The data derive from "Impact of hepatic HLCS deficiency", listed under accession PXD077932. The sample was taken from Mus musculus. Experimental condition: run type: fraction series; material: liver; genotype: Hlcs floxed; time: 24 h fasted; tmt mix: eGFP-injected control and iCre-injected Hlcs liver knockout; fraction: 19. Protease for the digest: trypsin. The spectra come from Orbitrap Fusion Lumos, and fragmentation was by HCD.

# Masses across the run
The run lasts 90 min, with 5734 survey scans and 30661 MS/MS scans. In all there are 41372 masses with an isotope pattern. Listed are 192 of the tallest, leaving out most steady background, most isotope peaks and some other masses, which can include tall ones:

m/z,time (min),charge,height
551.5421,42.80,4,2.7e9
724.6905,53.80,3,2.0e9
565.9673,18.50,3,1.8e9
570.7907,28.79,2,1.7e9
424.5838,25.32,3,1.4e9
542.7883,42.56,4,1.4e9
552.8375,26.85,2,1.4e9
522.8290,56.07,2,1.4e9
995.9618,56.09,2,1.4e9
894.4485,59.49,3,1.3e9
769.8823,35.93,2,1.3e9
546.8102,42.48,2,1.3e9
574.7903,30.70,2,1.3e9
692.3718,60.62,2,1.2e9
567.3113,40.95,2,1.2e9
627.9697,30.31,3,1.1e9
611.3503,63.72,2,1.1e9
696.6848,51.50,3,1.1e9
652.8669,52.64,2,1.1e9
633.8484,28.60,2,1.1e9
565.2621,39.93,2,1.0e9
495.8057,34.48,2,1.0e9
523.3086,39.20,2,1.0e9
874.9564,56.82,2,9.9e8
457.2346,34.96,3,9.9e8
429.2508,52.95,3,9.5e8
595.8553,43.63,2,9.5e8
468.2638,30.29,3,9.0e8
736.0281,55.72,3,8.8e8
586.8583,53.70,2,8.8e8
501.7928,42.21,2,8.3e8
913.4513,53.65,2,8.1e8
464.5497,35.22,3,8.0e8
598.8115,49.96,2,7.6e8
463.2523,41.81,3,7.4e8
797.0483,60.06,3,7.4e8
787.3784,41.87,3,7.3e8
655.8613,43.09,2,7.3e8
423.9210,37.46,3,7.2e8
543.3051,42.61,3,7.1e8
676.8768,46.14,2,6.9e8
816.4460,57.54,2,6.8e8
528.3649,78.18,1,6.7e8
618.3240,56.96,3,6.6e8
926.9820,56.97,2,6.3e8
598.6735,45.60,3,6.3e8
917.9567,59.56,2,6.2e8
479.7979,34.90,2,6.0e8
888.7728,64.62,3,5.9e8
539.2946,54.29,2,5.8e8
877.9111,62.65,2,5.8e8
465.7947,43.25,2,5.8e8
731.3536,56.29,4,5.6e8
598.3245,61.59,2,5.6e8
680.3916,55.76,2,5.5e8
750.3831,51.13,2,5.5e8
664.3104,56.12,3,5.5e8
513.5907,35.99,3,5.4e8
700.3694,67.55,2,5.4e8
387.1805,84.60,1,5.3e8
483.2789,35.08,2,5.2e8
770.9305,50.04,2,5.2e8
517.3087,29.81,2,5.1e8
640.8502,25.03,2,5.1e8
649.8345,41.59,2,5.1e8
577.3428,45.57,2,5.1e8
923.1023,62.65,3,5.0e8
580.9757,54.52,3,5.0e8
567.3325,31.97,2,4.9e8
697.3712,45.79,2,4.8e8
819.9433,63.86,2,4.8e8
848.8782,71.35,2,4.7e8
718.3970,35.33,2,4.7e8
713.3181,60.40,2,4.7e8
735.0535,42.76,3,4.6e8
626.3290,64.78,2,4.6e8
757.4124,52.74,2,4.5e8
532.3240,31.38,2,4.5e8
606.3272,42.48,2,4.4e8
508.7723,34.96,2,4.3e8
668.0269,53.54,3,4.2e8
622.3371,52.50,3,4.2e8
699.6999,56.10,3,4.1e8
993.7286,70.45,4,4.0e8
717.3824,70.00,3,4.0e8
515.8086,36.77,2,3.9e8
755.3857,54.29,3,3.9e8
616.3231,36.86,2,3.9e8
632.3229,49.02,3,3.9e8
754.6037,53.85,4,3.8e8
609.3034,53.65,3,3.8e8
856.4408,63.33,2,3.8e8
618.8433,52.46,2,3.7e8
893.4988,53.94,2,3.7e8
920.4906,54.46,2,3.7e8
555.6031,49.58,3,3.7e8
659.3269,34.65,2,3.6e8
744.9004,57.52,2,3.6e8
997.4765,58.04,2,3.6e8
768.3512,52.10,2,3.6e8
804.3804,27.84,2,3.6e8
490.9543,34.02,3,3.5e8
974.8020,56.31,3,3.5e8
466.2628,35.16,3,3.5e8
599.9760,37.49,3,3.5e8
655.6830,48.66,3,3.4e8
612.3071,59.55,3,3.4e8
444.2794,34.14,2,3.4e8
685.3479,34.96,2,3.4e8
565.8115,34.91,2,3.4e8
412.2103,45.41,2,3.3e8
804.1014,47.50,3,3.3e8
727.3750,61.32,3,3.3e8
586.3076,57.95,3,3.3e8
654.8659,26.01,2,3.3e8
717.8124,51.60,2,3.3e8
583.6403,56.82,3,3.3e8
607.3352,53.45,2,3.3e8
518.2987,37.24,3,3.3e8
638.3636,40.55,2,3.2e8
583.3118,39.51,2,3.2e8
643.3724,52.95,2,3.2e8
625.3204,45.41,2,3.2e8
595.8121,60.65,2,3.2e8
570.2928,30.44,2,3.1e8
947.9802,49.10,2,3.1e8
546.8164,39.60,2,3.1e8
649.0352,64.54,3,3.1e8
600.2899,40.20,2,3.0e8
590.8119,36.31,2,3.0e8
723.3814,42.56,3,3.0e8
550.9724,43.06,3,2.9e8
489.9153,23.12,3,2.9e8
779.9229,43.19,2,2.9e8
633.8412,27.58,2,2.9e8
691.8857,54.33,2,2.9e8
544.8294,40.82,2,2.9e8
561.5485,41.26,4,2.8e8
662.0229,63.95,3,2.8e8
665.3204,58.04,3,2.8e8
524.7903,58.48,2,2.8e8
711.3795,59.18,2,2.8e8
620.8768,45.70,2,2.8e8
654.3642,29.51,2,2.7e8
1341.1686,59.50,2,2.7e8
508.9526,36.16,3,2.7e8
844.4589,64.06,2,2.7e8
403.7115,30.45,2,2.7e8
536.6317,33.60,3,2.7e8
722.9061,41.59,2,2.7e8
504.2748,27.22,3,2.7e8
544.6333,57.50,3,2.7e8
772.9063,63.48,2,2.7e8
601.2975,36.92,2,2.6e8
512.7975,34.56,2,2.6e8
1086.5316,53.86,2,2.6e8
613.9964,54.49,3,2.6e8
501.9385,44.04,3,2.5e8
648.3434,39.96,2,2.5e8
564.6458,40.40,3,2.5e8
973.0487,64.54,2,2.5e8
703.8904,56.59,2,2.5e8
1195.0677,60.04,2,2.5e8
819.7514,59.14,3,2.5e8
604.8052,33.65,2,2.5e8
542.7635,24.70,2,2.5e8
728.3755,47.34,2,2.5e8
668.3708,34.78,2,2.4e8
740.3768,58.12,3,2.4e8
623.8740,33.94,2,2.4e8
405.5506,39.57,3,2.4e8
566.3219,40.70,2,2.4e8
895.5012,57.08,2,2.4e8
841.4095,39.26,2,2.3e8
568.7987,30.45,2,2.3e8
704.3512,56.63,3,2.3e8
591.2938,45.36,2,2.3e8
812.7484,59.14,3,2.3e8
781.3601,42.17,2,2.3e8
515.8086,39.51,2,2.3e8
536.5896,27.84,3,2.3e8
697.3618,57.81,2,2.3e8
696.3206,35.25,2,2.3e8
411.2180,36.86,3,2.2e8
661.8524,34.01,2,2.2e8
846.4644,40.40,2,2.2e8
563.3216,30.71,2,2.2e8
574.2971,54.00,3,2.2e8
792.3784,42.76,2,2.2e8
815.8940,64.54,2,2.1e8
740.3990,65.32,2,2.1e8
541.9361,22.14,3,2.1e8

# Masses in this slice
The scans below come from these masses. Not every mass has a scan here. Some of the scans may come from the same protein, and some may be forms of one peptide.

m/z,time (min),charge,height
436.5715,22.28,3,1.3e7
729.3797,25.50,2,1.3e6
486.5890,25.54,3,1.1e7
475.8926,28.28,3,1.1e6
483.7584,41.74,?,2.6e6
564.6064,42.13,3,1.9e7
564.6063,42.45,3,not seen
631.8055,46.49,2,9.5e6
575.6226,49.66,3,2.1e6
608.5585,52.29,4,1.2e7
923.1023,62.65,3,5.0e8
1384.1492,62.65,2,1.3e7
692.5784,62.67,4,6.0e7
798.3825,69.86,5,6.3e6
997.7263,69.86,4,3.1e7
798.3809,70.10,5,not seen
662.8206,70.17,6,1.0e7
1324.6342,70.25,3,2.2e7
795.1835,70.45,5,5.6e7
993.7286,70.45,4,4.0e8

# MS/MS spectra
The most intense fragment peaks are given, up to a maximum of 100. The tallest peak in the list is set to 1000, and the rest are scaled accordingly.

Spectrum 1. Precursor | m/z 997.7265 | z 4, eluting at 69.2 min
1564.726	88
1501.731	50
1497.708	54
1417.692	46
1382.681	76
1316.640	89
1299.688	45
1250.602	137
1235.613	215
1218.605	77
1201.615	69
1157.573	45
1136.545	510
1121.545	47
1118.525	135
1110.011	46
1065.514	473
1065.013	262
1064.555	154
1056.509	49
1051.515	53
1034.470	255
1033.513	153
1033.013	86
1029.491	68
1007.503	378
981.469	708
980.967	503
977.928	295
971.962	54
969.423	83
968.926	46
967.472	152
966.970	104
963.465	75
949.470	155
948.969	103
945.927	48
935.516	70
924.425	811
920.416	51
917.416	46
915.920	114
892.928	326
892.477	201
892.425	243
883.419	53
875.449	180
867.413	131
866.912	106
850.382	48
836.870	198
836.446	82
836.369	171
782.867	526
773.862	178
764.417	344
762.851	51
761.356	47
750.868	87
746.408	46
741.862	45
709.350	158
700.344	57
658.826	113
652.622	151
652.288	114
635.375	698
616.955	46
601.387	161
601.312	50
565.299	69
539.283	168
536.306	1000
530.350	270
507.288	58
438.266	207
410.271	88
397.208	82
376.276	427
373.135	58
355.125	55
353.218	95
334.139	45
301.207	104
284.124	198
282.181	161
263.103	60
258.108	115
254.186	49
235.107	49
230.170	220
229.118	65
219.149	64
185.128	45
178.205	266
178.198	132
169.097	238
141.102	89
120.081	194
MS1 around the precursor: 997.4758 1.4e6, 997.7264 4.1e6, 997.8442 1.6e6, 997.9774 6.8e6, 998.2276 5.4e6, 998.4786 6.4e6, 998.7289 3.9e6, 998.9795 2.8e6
Possible peptides:
- [TMT6plex]-AHC[Carbamidomethyl]LSEVEH[Oxidation]DTM[Oxidation]PADLPAIAADFVEDQEVC[Carbamidomethyl]K[TMT6plex] (0.65)
Source protein: Albumin (Alb, P07724), if the peptide is right
Labelled peaks:
y1 376.276
y2 536.306
y3 635.375
y4 764.417
y5 892.477
y6 1007.503
y7 1136.545
y8 1235.613
y9 1382.681
y10 1497.708
b1 301.207
b2 438.266
b11²⁺ 762.851
b12²⁺ 836.369
b14²⁺ 920.416
b15²⁺ 977.928
b15³⁺ 652.288
b16²⁺ 1034.470
y4-H2O 746.408
y5-NH3 875.449
b15-H2O²⁺ 968.926
a2 410.271
AAD internal 258.108
LPA internal 282.181
PAD internal 284.124
ADF internal 334.139
PAIA internal 353.218
EDQ-H2O internal 355.125
EDQ internal 373.135
PADL internal 397.208
PAIAAD internal 539.283
PADLPA internal 565.299
imm(F) 120.081
whole tag 230.170
b15³⁺+i 652.622
b12²⁺+i 836.870
b15-H2O²⁺+i 969.423

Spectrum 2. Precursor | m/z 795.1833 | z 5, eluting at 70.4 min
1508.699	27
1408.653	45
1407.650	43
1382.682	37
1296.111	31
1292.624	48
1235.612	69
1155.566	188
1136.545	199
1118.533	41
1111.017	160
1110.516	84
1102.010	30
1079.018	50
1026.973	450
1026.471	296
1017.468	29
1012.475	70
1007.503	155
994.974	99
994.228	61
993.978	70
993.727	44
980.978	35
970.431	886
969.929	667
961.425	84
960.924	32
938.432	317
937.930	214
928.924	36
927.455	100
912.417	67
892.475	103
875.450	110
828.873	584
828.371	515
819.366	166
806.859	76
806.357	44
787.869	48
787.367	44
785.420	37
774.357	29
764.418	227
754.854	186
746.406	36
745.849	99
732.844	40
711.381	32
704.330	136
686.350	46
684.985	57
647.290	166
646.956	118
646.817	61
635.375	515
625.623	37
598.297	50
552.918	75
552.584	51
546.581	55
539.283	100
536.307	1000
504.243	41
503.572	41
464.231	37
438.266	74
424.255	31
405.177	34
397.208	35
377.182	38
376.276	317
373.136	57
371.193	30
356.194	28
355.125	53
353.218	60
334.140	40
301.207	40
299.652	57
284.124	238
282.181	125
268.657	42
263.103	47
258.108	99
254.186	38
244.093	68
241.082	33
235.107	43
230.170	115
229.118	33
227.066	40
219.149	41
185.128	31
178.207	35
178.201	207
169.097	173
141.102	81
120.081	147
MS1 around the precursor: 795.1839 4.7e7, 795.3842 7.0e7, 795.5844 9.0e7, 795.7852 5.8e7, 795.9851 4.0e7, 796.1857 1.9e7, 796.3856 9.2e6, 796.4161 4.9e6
Possible peptides:
- [TMT6plex]-AHC[Carbamidomethyl]LSEVEHDTM[Oxidation]PADLPAIAADFVEDQEVC[Carbamidomethyl]K[TMT6plex] (0.99)
Source protein: Albumin (Alb, P07724)
Labelled peaks:
y1 376.276
y2 536.307
y2²⁺ 268.657
y3 635.375
y4 764.418
y5 892.475
y6 1007.503
y7 1136.545
y8 1235.612
y9 1382.682
b1 301.207
b2 438.266
b3 598.297
b3²⁺ 299.652
b4 711.381
b4²⁺ 356.194
b6 927.455
b6²⁺ 464.231
b8 1155.566
b9 1292.624
b9²⁺ 646.817
b10 1407.650
b10²⁺ 704.330
b11 1508.699
b11²⁺ 754.854
b11³⁺ 503.572
b12²⁺ 828.371
b12³⁺ 552.584
b14²⁺ 912.417
b15²⁺ 969.929
b15³⁺ 646.956
b16²⁺ 1026.471
b18²⁺ 1110.516
y4-H2O 746.406
y5-NH3 875.450
y7-H2O 1118.533
b11-H2O²⁺ 745.849
b12-H2O²⁺ 819.366
b15-H2O²⁺ 960.924
b16-H2O²⁺ 1017.468
p⁴⁺ 993.727
PA-CO internal 141.102
PA internal 169.097
AI internal 185.128
EV internal 229.118
DF-CO internal 235.107
DQ internal 244.093
QE internal 258.108
DF internal 263.103
LPA internal 282.181
PAD internal 284.124
ADF internal 334.140
PAIA internal 353.218
EDQ-H2O internal 355.125
IAAD internal 371.193
EDQ internal 373.136
PADL internal 397.208
AADF internal 405.177
PAIAA internal 424.255
PAIAAD internal 539.283
imm(F) 120.081
whole tag 230.170
b12³⁺+i 552.918
b15³⁺+i 647.290
b12²⁺+i 828.873
b15²⁺+i 970.431
p⁴⁺+i 993.978
p⁴⁺+2i 994.228
b16²⁺+i 1026.973
b18²⁺+i 1111.017
b10+i 1408.653

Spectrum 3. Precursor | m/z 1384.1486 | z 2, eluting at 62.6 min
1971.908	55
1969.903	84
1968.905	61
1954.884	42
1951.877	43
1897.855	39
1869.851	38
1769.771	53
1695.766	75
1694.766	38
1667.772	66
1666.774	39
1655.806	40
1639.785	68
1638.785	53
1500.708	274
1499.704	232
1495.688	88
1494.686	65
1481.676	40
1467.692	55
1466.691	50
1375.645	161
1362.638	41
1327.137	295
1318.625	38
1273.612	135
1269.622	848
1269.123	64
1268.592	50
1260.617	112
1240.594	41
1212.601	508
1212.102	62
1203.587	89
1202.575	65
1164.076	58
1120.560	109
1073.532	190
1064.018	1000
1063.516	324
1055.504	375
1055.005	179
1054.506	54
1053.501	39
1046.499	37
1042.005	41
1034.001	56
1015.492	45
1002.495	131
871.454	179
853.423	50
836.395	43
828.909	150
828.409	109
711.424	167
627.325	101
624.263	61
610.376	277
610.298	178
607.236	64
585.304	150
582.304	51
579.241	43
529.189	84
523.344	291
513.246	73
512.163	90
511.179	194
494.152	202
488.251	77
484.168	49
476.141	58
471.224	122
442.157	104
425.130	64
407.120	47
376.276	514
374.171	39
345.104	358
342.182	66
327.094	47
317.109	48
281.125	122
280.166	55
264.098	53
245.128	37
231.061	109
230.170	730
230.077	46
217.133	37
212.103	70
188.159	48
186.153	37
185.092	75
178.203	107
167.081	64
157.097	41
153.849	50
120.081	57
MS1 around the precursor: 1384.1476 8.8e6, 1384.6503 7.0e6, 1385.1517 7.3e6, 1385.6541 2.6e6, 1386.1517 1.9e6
Possible peptides:
- DDNPSLPPFERPEAEAMC[Carbamidomethyl]TSFK[TMT6plex] (0.99)
Source protein: Albumin (Alb, P07724)
Labelled peaks:
y1 376.276
y2 523.344
y3 610.376
y4 711.424
y5 871.454
y6 1002.495
y7 1073.532
y8 1202.575
y9 1273.612
y11 1499.704
y12 1655.806
y12²⁺ 828.409
y16²⁺ 1063.516
y19²⁺ 1212.102
y20²⁺ 1269.123
b2 231.061
b3 345.104
b4 442.157
b5 529.189
b11 1268.592
b13 1494.686
b15 1694.766
y12-NH3 1638.785
y16-H2O²⁺ 1054.506
y16-NH3²⁺ 1055.005
y19-NH3²⁺ 1203.587
y20-NH3²⁺ 1260.617
b3-H2O 327.094
b4-NH3 425.130
b5-H2O 511.179
b5-NH3 512.163
b6-H2O 624.263
a3 317.109
a11 1240.594
a13 1466.691
a15 1666.774
p-NH3²⁺ 1375.645
PS-CO internal 157.097
PS-H2O internal 167.081
PS internal 185.092
NP internal 212.103
PF-CO internal 217.133
DN internal 230.077
PF internal 245.128
PPF internal 342.182
PFE internal 374.171
PPFE internal 471.224
PPFER internal 627.325
imm(F) 120.081
whole tag 230.170
y12²⁺+i 828.909
y16-NH3²⁺+i 1055.504
a13+i 1467.692
b13+i 1495.688
y11+i 1500.708
y12-NH3+i 1639.785
a15+i 1667.772
b15+i 1695.766

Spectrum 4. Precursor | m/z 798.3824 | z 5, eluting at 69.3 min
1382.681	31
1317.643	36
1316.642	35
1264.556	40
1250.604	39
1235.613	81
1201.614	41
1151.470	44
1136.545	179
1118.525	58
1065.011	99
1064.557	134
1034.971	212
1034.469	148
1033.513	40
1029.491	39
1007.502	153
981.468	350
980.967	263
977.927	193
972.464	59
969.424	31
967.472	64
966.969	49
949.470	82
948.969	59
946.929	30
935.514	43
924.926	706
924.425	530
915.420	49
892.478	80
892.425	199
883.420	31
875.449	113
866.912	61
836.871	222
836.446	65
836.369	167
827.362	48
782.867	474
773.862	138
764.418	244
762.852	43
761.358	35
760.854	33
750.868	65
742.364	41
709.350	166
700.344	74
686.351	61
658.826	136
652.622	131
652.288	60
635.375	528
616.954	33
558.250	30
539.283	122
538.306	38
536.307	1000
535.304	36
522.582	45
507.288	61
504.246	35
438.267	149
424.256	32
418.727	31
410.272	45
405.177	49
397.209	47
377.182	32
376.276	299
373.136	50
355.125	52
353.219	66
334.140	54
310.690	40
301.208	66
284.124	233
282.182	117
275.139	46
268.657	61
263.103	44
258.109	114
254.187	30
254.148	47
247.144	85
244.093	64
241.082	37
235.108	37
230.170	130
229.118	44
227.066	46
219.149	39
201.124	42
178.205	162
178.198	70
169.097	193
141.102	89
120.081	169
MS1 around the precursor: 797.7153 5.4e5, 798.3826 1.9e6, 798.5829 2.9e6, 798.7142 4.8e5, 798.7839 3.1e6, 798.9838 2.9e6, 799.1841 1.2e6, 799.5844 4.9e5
Relative to scan 2, the neutral mass is about 16.00 Da heavier. Shared peaks include that scan's y2²⁺, y3, y4, y5, y6, y7, y8 and y9. Moved by the same mass, divided by the ion's charge: scan 2's b11²⁺ to 762.852, b12²⁺ to 836.369, b15²⁺ to 977.927, b15³⁺ to 652.288, b16²⁺ to 1034.469.
Possible peptides:
- [TMT6plex]-AHC[Carbamidomethyl]LSEVEH[Oxidation]DTM[Oxidation]PADLPAIAADFVEDQEVC[Carbamidomethyl]K[TMT6plex] (0.65)
Source protein: Albumin (Alb, P07724), if the peptide is right
Labelled peaks:
y1 376.276
y2 536.307
y2²⁺ 268.657
y3 635.375
y4 764.418
y5 892.478
y6 1007.502
y7 1136.545
y8 1235.613
y9 1382.681
b1 301.208
b2 438.267
b11²⁺ 762.852
b12²⁺ 836.369
b15²⁺ 977.927
b15³⁺ 652.288
b16²⁺ 1034.469
b18²⁺ 1118.525
y5-NH3 875.449
b12-H2O²⁺ 827.362
a2 410.272
AAD internal 258.109
LPA internal 282.182
PAD internal 284.124
ADF internal 334.140
PAIA internal 353.219
EDQ-H2O internal 355.125
EDQ internal 373.136
PADL internal 397.209
AADF internal 405.177
PAIAA internal 424.256
PAIAAD internal 539.283
imm(F) 120.081
whole tag 230.170
b15³⁺+i 652.622
b12²⁺+i 836.871
b16²⁺+i 1034.971

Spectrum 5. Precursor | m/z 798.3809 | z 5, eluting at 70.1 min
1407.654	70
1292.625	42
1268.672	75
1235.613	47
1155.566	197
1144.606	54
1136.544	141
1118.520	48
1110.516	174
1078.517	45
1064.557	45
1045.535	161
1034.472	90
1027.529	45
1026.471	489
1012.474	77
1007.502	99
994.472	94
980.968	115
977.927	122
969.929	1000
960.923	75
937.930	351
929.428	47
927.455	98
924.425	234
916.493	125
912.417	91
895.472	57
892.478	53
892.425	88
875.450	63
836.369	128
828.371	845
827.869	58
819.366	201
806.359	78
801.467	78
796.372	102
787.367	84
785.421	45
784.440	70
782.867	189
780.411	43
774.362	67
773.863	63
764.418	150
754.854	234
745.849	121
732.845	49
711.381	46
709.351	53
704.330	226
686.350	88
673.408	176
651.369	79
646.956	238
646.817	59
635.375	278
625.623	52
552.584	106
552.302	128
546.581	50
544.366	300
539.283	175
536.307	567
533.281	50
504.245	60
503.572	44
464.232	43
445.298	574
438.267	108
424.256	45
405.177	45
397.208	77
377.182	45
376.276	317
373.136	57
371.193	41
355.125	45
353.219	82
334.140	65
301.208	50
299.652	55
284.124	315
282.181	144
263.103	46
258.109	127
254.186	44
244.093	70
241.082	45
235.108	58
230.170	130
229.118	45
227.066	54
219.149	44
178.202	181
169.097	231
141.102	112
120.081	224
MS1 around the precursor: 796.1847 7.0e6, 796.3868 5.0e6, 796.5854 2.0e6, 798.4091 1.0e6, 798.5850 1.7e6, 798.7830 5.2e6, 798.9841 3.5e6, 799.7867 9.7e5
Compared with scan 2, the neutral mass is about 15.99 Da heavier. Shared peaks include that scan's y1, y2, y3, y4, y5, y6, y7 and y8. Moved by the same mass, divided by the ion's charge: that scan's b12²⁺ to 836.369, b15²⁺ to 977.927, b16²⁺ to 1034.472, b18²⁺ to 1118.520.
Possible peptides:
- [TMT6plex]-AHC[Carbamidomethyl]LSEVEHDTM[Dioxidation]PADLPAIAADFVEDQEVC[Carbamidomethyl]K[TMT6plex] (0.90)
Source protein: Albumin (Alb, P07724)
Labelled peaks:
y1 376.276
y2 536.307
y3 635.375
y4 764.418
y5 892.478
y6 1007.502
y7 1136.544
y8 1235.613
b1 301.208
b2 438.267
b3²⁺ 299.652
b4 711.381
b6 927.455
b6²⁺ 464.232
b8 1155.566
b9 1292.625
b9²⁺ 646.817
b10 1407.654
b10²⁺ 704.330
b11²⁺ 754.854
b11³⁺ 503.572
b12²⁺ 836.369
b15²⁺ 977.927
b16²⁺ 1034.472
b18²⁺ 1118.520
b25³⁺ 994.472
y5-NH3 875.450
b11-H2O²⁺ 745.849
AAD internal 258.109
LPA internal 282.181
PAD internal 284.124
ADF internal 334.140
PAIA internal 353.219
EDQ-H2O internal 355.125
IAAD internal 371.193
EDQ internal 373.136
PADL internal 397.208
AADF internal 405.177
PAIAA internal 424.256
PAIAAD internal 539.283
imm(F) 120.081
whole tag 230.170

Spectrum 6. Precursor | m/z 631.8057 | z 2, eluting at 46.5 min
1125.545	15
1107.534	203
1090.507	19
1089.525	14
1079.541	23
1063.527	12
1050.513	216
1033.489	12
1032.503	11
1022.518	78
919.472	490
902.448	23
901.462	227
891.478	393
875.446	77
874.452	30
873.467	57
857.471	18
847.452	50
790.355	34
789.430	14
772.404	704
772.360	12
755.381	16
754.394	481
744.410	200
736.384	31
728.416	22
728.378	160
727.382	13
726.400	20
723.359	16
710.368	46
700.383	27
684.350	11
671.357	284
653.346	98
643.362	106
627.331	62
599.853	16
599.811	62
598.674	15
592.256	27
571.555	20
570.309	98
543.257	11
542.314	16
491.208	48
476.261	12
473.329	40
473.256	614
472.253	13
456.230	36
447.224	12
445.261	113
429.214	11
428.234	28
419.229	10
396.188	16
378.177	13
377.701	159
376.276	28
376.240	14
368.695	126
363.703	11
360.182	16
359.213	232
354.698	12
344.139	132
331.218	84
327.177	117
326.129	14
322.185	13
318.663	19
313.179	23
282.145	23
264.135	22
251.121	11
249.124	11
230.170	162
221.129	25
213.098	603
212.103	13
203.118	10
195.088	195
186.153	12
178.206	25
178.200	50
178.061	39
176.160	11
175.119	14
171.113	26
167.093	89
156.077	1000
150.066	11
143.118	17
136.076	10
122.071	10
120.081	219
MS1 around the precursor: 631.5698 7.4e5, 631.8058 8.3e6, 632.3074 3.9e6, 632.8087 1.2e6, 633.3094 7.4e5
Possible peptides:
- [TMT6plex]-ENPTTFMGH (0.99)
Source protein: Albumin (Alb, P07724)
Labelled peaks:
y1 156.077
y2 213.098
y3 344.139
y4 491.208
y5 592.256
y7 790.355
b1 359.213
b2 473.256
b3 570.309
b4 671.357
b5 772.404
b6 919.472
b7 1050.513
b8 1107.534
y2-H2O 195.088
y3-H2O 326.129
b2-NH3 456.230
b4-H2O 653.346
b5-H2O 754.394
b5-NH3 755.381
b6-H2O 901.462
b6-NH3 902.448
b7-H2O 1032.503
b7-NH3 1033.489
b8-H2O 1089.525
b8-NH3 1090.507
a1 331.218
a2 445.261
a3 542.314
a4 643.362
a5 744.410
a6 891.478
a7 1022.518
a8 1079.541
NP internal 212.103
TF-CO internal 221.129
TF internal 249.124
PTTF internal 447.224
imm(F) 120.081
whole tag 230.170

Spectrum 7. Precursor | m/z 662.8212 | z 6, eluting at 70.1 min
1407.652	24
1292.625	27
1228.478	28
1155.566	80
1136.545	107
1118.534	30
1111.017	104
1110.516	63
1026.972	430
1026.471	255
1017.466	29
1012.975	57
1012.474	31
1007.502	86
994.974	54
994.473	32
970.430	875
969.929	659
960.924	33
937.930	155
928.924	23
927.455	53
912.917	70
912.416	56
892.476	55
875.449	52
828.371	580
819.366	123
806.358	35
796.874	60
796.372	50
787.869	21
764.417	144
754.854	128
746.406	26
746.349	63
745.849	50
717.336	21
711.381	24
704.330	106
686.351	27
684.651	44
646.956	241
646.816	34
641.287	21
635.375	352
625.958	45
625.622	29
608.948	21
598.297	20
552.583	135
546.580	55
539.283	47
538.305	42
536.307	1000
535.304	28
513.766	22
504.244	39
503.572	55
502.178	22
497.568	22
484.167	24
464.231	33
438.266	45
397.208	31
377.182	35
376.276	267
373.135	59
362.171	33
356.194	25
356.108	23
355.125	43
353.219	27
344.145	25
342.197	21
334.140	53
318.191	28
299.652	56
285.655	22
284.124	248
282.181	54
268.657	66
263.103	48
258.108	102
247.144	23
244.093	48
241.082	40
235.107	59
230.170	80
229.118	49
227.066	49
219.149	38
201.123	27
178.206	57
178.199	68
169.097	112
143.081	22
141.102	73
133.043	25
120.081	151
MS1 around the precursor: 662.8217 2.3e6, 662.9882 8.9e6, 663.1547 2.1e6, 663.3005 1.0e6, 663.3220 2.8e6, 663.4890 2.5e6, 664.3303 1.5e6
The same neutral mass as scan 2, in a different charge state and at about the same time. Recurring here: scan 2's y1, y2, y2²⁺, y3, y4, y5, y6 and y7.
Possible peptides:
- [TMT6plex]-AHC[Carbamidomethyl]LSEVEHDTM[Oxidation]PADLPAIAADFVEDQEVC[Carbamidomethyl]K[TMT6plex] (0.99)
Source protein: Albumin (Alb, P07724)
Labelled peaks:
y1 376.276
y2 536.307
y2²⁺ 268.657
y3 635.375
y3²⁺ 318.191
y4 764.417
y5 892.476
y6 1007.502
y7 1136.545
b2 438.266
b3 598.297
b3²⁺ 299.652
b4 711.381
b4²⁺ 356.194
b6 927.455
b6²⁺ 464.231
b7²⁺ 513.766
b8 1155.566
b9 1292.625
b9²⁺ 646.816
b10 1407.652
b10²⁺ 704.330
b11²⁺ 754.854
b11³⁺ 503.572
b12²⁺ 828.371
b12³⁺ 552.583
b14²⁺ 912.416
b15²⁺ 969.929
b15³⁺ 646.956
b16²⁺ 1026.471
b16³⁺ 684.651
b18²⁺ 1110.516
y4-H2O 746.406
y5-NH3 875.449
y7-H2O 1118.534
b11-H2O²⁺ 745.849
b12-H2O²⁺ 819.366
b15-H2O²⁺ 960.924
b16-H2O²⁺ 1017.466
PA-CO internal 141.102
AA internal 143.081
PA internal 169.097
LS internal 201.123
FV-CO internal 219.149
EV internal 229.118
DF-CO internal 235.107
DQ internal 244.093
FV internal 247.144
QE internal 258.108
DF internal 263.103
LPA internal 282.181
PAD internal 284.124
ADF internal 334.140
VED internal 344.145
PAIA internal 353.219
EDQ-H2O internal 355.125
DFV internal 362.171
EDQ internal 373.135
PADL internal 397.208
EDQE internal 502.178
PAIAAD internal 539.283
imm(F) 120.081
imm(C(cam)) 133.043
whole tag 230.170
b11-H2O²⁺+i 746.349
b14²⁺+i 912.917
b15²⁺+i 970.430
b16²⁺+i 1026.972
b18²⁺+i 1111.017

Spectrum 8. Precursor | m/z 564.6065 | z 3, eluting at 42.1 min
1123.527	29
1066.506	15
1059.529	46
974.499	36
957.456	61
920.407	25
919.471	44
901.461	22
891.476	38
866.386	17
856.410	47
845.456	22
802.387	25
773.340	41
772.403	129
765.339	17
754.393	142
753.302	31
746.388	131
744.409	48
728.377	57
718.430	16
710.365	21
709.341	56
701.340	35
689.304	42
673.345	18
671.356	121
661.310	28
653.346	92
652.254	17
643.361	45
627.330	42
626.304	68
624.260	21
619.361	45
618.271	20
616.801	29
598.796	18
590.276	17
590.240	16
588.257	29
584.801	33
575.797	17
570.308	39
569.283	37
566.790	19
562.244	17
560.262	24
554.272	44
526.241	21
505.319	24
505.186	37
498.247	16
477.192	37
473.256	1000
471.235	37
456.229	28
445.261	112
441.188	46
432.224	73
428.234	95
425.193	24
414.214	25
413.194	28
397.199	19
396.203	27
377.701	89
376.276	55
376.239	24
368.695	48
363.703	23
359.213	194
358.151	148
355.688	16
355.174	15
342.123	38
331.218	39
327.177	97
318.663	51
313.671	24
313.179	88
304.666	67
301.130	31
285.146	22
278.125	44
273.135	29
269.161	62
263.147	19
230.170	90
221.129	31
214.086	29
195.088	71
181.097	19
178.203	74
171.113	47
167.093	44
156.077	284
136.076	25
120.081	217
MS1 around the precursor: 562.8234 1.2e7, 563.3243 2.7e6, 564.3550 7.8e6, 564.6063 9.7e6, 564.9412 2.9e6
Against scan 6, this peptide measures about 429.20 Da heavier. Recurring here: scan 6's b1, b2, b3, b4, b5, b6 and y1. Moved by the same mass: scan 6's y3 to 773.340 (y6 here), y4 to 920.407 (y7 here).
Possible peptides:
- [TMT6plex]-ENPTTFM[Oxidation]GHYLH (0.99)
Source protein: Albumin (Alb, P07724)
Labelled peaks:
y1 156.077
y2 269.161
y3 432.224
y4 569.283
y4²⁺ 285.146
y5 626.304
y6 773.340
y7 920.407
b1 359.213
b2 473.256
b3 570.308
b4 671.356
b5 772.403
b6 919.471
b7 1066.506
b8 1123.527
y3-H2O 414.214
y6-CH4SO 709.341
y7-CH4SO 856.410
y8-CH4SO 957.456
b2-NH3 456.229
b4-H2O 653.346
b5-H2O 754.393
b6-H2O 901.461
b8-CH4SO 1059.529
a1 331.218
a2 445.261
a4 643.361
a5 744.409
a6 891.476
GH-CO internal 167.093
GH internal 195.088
HY-CO internal 273.135
HY internal 301.130
M[Oxidation]GH internal 342.123
GHY internal 358.151
GHYL internal 471.235
M[Oxidation]GHY internal 505.186
imm(F) 120.081
imm(Y) 136.076
whole tag 230.170

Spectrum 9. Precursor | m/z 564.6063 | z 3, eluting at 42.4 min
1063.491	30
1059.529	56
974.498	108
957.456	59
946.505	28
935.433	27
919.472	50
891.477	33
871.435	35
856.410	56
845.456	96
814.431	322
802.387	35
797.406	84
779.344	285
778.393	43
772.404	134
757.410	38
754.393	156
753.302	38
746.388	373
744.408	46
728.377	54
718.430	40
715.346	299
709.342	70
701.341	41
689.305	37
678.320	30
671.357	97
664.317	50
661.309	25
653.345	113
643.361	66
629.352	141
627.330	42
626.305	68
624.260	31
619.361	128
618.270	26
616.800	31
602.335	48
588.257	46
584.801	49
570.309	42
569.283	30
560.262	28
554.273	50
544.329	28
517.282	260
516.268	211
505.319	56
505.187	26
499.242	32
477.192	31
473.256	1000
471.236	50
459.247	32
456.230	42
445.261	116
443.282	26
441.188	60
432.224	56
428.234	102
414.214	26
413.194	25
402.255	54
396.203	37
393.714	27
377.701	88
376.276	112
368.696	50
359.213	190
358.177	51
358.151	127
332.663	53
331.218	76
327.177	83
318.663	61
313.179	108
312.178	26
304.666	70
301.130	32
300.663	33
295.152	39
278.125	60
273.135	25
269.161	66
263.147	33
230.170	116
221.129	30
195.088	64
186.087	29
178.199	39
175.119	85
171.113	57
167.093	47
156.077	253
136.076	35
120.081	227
Same precursor as scan 8 and at about the same time. Shared peaks include scan 8's b4, b5, b6, y1, y2, y3, y4 and y5.
Possible peptides:
- [TMT6plex]-ENPTTFM[Oxidation]GHYLH (0.99)
Source protein: Albumin (Alb, P07724)
Labelled peaks:
y1 156.077
y2 269.161
y3 432.224
y4 569.283
y5 626.305
b1 359.213
b2 473.256
b3 570.309
b4 671.357
b5 772.404
b6 919.472
y3-H2O 414.214
y6-CH4SO 709.342
y7-CH4SO 856.410
y8-CH4SO 957.456
b2-NH3 456.230
b4-H2O 653.345
b5-H2O 754.393
b8-CH4SO 1059.529
a1 331.218
a2 445.261
a4 643.361
a5 744.408
a6 891.477
GHY internal 358.151
GHYL internal 471.236
M[Oxidation]GHY internal 505.187
imm(F) 120.081
imm(Y) 136.076
whole tag 230.170

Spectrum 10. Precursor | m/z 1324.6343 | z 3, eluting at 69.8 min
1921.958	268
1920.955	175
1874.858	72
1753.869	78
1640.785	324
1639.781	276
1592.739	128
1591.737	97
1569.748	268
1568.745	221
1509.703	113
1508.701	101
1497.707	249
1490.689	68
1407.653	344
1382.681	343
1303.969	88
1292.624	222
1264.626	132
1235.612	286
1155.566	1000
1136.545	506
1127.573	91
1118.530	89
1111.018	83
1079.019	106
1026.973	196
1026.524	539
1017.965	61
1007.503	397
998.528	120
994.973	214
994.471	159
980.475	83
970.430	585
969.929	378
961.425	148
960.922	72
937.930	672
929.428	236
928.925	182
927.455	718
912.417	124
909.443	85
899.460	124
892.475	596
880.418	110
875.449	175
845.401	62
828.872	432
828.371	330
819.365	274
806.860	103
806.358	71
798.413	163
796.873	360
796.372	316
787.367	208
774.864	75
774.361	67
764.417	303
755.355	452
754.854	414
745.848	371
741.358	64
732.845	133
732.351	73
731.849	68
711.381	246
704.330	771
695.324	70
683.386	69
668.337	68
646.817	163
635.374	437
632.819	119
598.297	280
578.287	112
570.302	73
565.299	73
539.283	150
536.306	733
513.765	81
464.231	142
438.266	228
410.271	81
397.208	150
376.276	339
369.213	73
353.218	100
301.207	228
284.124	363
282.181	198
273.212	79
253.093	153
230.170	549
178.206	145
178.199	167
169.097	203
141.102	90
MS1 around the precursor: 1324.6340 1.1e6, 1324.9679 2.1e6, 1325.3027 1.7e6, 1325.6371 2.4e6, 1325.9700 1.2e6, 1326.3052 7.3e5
The same neutral mass as scan 2, at another charge. Shared peaks include scan 2's y2, y3, y4, y5, y6, y7, y8 and y9.
Possible peptides:
- [TMT6plex]-AHC[Carbamidomethyl]LSEVEHDTM[Oxidation]PADLPAIAADFVEDQEVC[Carbamidomethyl]K[TMT6plex] (0.99)
Source protein: Albumin (Alb, P07724)
Labelled peaks:
y1 376.276
y2 536.306
y3 635.374
y4 764.417
y5 892.475
y6 1007.503
y7 1136.545
y8 1235.612
y9 1382.681
y10 1497.707
y11 1568.745
y12 1639.781
y15 1920.955
b1 301.207
b2 438.266
b3 598.297
b4 711.381
b5 798.413
b6 927.455
b6²⁺ 464.231
b7 1026.524
b7²⁺ 513.765
b8 1155.566
b8²⁺ 578.287
b9 1292.624
b9²⁺ 646.817
b10 1407.653
b10²⁺ 704.330
b11 1508.701
b11²⁺ 754.854
b12²⁺ 828.371
b14²⁺ 912.417
b15²⁺ 969.929
y5-NH3 875.449
y7-H2O 1118.530
b6-H2O 909.443
b10-H2O²⁺ 695.324
b11-H2O 1490.689
b11-H2O²⁺ 745.848
b12-CH4SO 1591.737
b12-H2O²⁺ 819.365
b15-CH4SO 1874.858
b15-H2O²⁺ 960.922
a1 273.212
a2 410.271
a3 570.302
a4 683.386
a6 899.460
a7 998.528
a8 1127.573
a9 1264.626
PA-CO internal 141.102
PA internal 169.097
HD internal 253.093
LPA internal 282.181
PAD internal 284.124
PAIA internal 353.218
PADL internal 397.208
PAIAAD internal 539.283
PADLPA internal 565.299
whole tag 230.170
b11²⁺+i 755.355
b12²⁺+i 828.872
b15-H2O²⁺+i 961.425
b15²⁺+i 970.430
b11+i 1509.703
y11+i 1569.748
b12-CH4SO+i 1592.739
y12+i 1640.785
y15+i 1921.958

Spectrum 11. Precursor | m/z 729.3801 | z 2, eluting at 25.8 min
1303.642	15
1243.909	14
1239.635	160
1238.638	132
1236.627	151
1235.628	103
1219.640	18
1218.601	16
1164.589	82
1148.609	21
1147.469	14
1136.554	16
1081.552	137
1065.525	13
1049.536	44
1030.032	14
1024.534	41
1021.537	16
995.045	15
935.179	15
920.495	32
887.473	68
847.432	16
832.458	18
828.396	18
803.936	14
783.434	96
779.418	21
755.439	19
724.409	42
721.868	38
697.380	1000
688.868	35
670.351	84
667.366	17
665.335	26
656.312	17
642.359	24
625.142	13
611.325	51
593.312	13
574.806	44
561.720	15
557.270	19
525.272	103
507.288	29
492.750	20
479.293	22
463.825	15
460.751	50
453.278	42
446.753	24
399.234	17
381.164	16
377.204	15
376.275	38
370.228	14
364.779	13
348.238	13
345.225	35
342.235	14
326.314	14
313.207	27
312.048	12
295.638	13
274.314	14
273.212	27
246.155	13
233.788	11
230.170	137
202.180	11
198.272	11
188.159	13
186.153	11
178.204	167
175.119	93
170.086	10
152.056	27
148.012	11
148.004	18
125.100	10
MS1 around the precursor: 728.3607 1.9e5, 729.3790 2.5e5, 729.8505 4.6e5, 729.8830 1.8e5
Possible peptides:
- [TMT6plex]-M[Oxidation]GHYLHEVAR (0.90)
Source protein: Albumin (Alb, P07724)
Labelled peaks:
y1 175.119
y2 246.155
y3 345.225
y5 611.325
y6 724.409
y7 887.473
y8 1024.534
y9 1081.552
b1 377.204
b5 847.432
b6²⁺ 492.750
b7²⁺ 557.270
y5-H2O 593.312
b2-CH4SO 370.228
b3-CH4SO 507.288
b4-CH4SO 670.351
b5-CH4SO 783.434
b6-CH4SO 920.495
b7-CH4SO 1049.536
b8-CH4SO 1148.609
b9-CH4SO 1219.640
p-CH4SO²⁺ 697.380
whole tag 230.170

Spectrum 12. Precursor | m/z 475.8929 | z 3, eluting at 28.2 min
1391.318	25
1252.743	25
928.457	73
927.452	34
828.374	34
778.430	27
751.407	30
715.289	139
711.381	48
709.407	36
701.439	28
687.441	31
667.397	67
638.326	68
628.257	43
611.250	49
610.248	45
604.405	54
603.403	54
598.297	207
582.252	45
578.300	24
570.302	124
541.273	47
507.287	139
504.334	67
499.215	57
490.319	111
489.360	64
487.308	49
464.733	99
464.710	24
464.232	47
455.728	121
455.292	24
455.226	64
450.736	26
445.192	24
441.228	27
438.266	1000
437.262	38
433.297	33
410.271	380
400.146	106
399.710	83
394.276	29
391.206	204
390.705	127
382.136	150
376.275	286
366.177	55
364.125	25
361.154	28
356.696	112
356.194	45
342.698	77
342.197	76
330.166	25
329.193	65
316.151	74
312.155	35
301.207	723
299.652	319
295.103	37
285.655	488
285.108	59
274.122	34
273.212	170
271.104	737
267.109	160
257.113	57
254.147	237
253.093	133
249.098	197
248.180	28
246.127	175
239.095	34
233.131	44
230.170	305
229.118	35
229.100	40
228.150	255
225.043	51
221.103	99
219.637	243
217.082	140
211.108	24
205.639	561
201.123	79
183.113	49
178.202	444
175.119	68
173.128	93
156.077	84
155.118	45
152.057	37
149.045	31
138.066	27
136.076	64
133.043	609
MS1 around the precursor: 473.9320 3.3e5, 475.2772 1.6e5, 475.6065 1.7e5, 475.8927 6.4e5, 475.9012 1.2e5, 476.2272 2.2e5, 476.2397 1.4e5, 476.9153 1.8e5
Relative to scan 2, the neutral mass is about 2546.22 Da lighter. Recurring here: scan 2's b1, b2, b3, b3²⁺, b4, b4²⁺, b6 and b6²⁺.
Possible peptides:
- [TMT6plex]-AHC[Carbamidomethyl]LSEVEHD (0.99)
Source protein: Albumin (Alb, P07724)
Labelled peaks:
y2 271.104
y3 400.146
y4 499.215
y5 628.257
y6 715.289
y7 828.374
b1 301.207
b2 438.266
b2²⁺ 219.637
b3 598.297
b3²⁺ 299.652
b4 711.381
b4²⁺ 356.194
b5²⁺ 399.710
b6 927.452
b6²⁺ 464.232
y2-H2O 253.093
y3-H2O 382.136
y5-H2O 610.248
b5-H2O²⁺ 390.705
b6-H2O²⁺ 455.226
a1 273.212
a2 410.271
a3 570.302
LS-CO internal 173.128
LS-H2O internal 183.113
LS internal 201.123
EV-H2O internal 211.108
SE internal 217.082
EV internal 229.118
C[Carbamidomethyl]L-CO internal 246.127
EH-H2O internal 249.098
EH internal 267.109
C[Carbamidomethyl]L internal 274.122
LSE-H2O internal 312.155
SEV internal 316.151
LSE internal 330.166
C[Carbamidomethyl]LS internal 361.154
VEH internal 366.177
SEVE internal 445.192
imm(C(cam)) 133.043
whole tag 230.170

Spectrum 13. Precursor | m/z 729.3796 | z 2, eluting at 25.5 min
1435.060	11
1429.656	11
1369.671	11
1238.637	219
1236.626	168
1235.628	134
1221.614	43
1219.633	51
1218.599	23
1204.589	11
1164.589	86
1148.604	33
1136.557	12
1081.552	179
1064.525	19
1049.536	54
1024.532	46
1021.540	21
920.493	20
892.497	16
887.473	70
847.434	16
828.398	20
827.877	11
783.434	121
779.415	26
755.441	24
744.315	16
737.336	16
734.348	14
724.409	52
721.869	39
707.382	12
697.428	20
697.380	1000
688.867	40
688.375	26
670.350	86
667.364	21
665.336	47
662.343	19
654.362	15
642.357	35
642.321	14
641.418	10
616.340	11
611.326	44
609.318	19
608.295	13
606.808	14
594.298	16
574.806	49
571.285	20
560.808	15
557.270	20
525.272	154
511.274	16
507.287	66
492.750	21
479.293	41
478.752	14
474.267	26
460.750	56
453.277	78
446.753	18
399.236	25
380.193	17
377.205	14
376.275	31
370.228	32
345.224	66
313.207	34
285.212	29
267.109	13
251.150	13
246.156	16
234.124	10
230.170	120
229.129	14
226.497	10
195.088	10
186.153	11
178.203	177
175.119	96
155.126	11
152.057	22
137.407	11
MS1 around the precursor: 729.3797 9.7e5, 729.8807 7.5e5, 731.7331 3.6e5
The same precursor as scan 11 and at about the same time. The peaks in common include that scan's y1, y2, y3, y5, y6, y7, y8 and y9.
Possible peptides:
- [TMT6plex]-M[Oxidation]GHYLHEVAR (0.99)
Source protein: Albumin (Alb, P07724)
Labelled peaks:
y1 175.119
y2 246.156
y3 345.224
y4 474.267
y5 611.326
y6 724.409
y7 887.473
y8 1024.532
y9 1081.552
b1 377.205
b3 571.285
b4 734.348
b5 847.434
b6²⁺ 492.750
b7²⁺ 557.270
b8²⁺ 606.808
b9²⁺ 642.321
y2-NH3 229.129
y5-NH3 594.298
y6-NH3 707.382
y9-NH3 1064.525
b2-CH4SO 370.228
b3-CH4SO 507.287
b4-CH4SO 670.350
b5-CH4SO 783.434
b6-CH4SO 920.493
b7-CH4SO 1049.536
b8-CH4SO 1148.604
b9-CH4SO 1219.633
p-CH4SO²⁺ 697.380
whole tag 230.170

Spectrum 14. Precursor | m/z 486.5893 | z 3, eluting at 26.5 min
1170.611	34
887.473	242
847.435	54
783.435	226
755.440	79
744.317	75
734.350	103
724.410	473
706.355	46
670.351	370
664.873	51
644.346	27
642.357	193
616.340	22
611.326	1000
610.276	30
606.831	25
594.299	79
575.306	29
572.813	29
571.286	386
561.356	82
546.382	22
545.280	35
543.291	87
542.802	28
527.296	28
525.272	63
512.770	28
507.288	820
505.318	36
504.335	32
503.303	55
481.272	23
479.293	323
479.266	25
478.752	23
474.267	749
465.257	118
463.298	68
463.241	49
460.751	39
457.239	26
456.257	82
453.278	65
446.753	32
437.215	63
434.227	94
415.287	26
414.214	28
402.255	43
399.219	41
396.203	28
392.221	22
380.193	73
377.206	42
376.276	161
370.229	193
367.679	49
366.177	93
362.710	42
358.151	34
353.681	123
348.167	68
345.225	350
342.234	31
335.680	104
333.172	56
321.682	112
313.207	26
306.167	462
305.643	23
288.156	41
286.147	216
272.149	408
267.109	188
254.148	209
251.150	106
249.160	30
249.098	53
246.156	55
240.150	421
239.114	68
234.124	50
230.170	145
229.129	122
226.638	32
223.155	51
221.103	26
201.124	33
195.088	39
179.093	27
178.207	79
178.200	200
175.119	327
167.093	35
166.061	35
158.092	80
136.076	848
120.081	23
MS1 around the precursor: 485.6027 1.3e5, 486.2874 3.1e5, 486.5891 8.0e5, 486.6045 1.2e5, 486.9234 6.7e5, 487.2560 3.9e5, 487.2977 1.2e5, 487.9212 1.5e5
The same neutral mass as scan 11, in a different charge state. Recurring here: scan 11's b1, b5, y1, y2, y3, y5, y6 and y7.
Possible peptides:
- [TMT6plex]-M[Oxidation]GHYLHEVAR (0.99)
Source protein: Albumin (Alb, P07724)
Labelled peaks:
y1 175.119
y2 246.156
y3 345.225
y4 474.267
y5 611.326
y5²⁺ 306.167
y6 724.410
y6²⁺ 362.710
y7 887.473
y8²⁺ 512.770
b1 377.206
b2 434.227
b3 571.286
b3²⁺ 286.147
b4 734.350
b4²⁺ 367.679
b5 847.435
y1-NH3 158.092
y2-NH3 229.129
y4-H2O 456.257
y4-NH3 457.239
y5-NH3 594.299
b2-CH4SO 370.229
b3-CH4SO 507.288
b4-CH4SO 670.351
b5-CH4SO 783.435
a3 543.291
a4 706.355
p-CH4SO³⁺ 465.257
GH-CO internal 167.093
GH internal 195.088
LH-CO internal 223.155
HE-CO internal 239.114
HE-H2O internal 249.098
LH internal 251.150
HE internal 267.109
HEV-H2O internal 348.167
GHY internal 358.151
HEV internal 366.177
LHE internal 380.193
HYL internal 414.214
HEVA internal 437.215
imm(Y) 136.076
whole tag 230.170

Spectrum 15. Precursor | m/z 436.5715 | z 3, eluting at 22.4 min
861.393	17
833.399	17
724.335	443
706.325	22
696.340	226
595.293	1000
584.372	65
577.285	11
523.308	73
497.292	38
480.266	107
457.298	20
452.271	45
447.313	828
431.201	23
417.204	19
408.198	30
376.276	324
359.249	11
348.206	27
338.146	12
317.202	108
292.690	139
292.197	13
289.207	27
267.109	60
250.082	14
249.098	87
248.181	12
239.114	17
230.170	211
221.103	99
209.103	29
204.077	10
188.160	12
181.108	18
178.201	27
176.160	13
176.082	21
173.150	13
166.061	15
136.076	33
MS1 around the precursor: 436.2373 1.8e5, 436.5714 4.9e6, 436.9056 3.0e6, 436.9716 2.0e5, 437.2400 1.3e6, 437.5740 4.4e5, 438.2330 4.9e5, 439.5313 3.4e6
Possible peptides:
- [TMT6plex]-SYDEHAK[TMT6plex] (0.99)
Source protein: Albumin (Alb, P07724)
Labelled peaks:
y1 376.276
y2 447.313
y3 584.372
y3²⁺ 292.690
b1 317.202
b2 480.266
b3 595.293
b4 724.335
b5 861.393
b5²⁺ 431.201
y1-NH3 359.249
y4-H2O²⁺ 348.206
b3-H2O 577.285
b4-H2O 706.325
a1 289.207
a2 452.271
a4 696.340
a5 833.399
HA-CO internal 181.108
HA internal 209.103
EH-CO internal 239.114
EH-H2O internal 249.098
EH internal 267.109
EHA internal 338.146
imm(Y) 136.076
whole tag 230.170

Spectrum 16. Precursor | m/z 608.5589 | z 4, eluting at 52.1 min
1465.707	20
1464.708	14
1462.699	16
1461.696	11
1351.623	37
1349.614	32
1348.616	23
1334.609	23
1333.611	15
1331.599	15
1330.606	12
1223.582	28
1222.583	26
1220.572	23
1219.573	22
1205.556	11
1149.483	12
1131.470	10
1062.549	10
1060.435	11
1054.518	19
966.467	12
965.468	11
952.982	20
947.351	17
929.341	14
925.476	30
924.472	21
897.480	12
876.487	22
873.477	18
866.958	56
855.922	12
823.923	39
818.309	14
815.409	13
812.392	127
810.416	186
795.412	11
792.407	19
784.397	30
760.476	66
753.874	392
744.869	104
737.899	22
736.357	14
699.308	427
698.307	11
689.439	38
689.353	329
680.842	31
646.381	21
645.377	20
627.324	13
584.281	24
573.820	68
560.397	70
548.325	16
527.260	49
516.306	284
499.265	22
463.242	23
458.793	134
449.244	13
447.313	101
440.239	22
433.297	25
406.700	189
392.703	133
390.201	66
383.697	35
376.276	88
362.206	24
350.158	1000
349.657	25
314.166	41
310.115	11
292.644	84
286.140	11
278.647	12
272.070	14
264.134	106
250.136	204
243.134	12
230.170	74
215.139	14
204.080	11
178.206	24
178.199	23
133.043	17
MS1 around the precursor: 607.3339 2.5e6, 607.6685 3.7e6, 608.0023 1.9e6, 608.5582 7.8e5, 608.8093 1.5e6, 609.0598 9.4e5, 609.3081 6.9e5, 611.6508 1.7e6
Possible peptides:
- [TMT6plex]-C[Carbamidomethyl]HGDLLEC[Carbamidomethyl]ADDRAELAK[TMT6plex] (0.99)
Source protein: Albumin (Alb, P07724)
Labelled peaks:
y1 376.276
y2 447.313
y3 560.397
y4 689.439
y5 760.476
y6²⁺ 458.793
y7²⁺ 516.306
y8²⁺ 573.820
y10²⁺ 689.353
y11²⁺ 753.874
y12²⁺ 810.416
y13²⁺ 866.958
y14²⁺ 924.472
y15²⁺ 952.982
b1 390.201
b2 527.260
b2²⁺ 264.134
b3 584.281
b3²⁺ 292.644
b4 699.308
b4²⁺ 350.158
b5 812.392
b5²⁺ 406.700
b6 925.476
b6²⁺ 463.242
b7 1054.518
y10-NH3²⁺ 680.842
y11-H2O²⁺ 744.869
a1 362.206
a2 499.265
a5 784.397
a6 897.480
LE-CO internal 215.139
LE internal 243.134
GDL internal 286.140
HGD internal 310.115
imm(C(cam)) 133.043
whole tag 230.170

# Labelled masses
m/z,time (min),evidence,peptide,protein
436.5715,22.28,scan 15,[TMT6plex]-SYDEHAK[TMT6plex],Alb
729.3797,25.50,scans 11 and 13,[TMT6plex]-M[Oxidation]GHYLHEVAR,Alb
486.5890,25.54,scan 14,[TMT6plex]-M[Oxidation]GHYLHEVAR,Alb
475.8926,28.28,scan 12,[TMT6plex]-AHC[Carbamidomethyl]LSEVEHD,Alb
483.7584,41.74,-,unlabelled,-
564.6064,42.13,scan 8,[TMT6plex]-ENPTTFM[Oxidation]GHYLH,Alb
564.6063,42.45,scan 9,[TMT6plex]-ENPTTFM[Oxidation]GHYLH,Alb
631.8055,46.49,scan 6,[TMT6plex]-ENPTTFMGH,Alb
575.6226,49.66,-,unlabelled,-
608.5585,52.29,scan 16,[TMT6plex]-C[Carbamidomethyl]HGDLLEC[Carbamidomethyl]ADDRAELAK[TMT6plex],Alb
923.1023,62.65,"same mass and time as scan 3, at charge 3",DDNPSLPPFERPEAEAMC[Carbamidomethyl]TSFK[TMT6plex],Alb
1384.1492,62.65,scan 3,DDNPSLPPFERPEAEAMC[Carbamidomethyl]TSFK[TMT6plex],Alb
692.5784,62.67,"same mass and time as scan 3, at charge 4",DDNPSLPPFERPEAEAMC[Carbamidomethyl]TSFK[TMT6plex],Alb
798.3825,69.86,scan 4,[TMT6plex]-AHC[Carbamidomethyl]LSEVEH[Oxidation]DTM[Oxidation]PADLPAIAADFVEDQEVC[Carbamidomethyl]K[TMT6plex] (uncertain),"Alb, if the peptide is right"
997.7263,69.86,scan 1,[TMT6plex]-AHC[Carbamidomethyl]LSEVEH[Oxidation]DTM[Oxidation]PADLPAIAADFVEDQEVC[Carbamidomethyl]K[TMT6plex] (uncertain),"Alb, if the peptide is right"
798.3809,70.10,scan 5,[TMT6plex]-AHC[Carbamidomethyl]LSEVEHDTM[Dioxidation]PADLPAIAADFVEDQEVC[Carbamidomethyl]K[TMT6plex],Alb
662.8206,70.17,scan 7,[TMT6plex]-AHC[Carbamidomethyl]LSEVEHDTM[Oxidation]PADLPAIAADFVEDQEVC[Carbamidomethyl]K[TMT6plex],Alb
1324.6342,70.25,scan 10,[TMT6plex]-AHC[Carbamidomethyl]LSEVEHDTM[Oxidation]PADLPAIAADFVEDQEVC[Carbamidomethyl]K[TMT6plex],Alb
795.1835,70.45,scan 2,[TMT6plex]-AHC[Carbamidomethyl]LSEVEHDTM[Oxidation]PADLPAIAADFVEDQEVC[Carbamidomethyl]K[TMT6plex],Alb
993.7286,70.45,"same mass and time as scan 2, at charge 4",[TMT6plex]-AHC[Carbamidomethyl]LSEVEHDTM[Oxidation]PADLPAIAADFVEDQEVC[Carbamidomethyl]K[TMT6plex],Alb

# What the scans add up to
- Scans 2, 3, 5, 6, 7, 8, 9, 10, 11, 12, 13, 14, 15 and 16: 8 peptides of Albumin (Alb, P07724). These scans cover residues 59-65, 131-168, 270-286 and 311-341 of its 608 residues. Scans 1 and 4 may belong here too.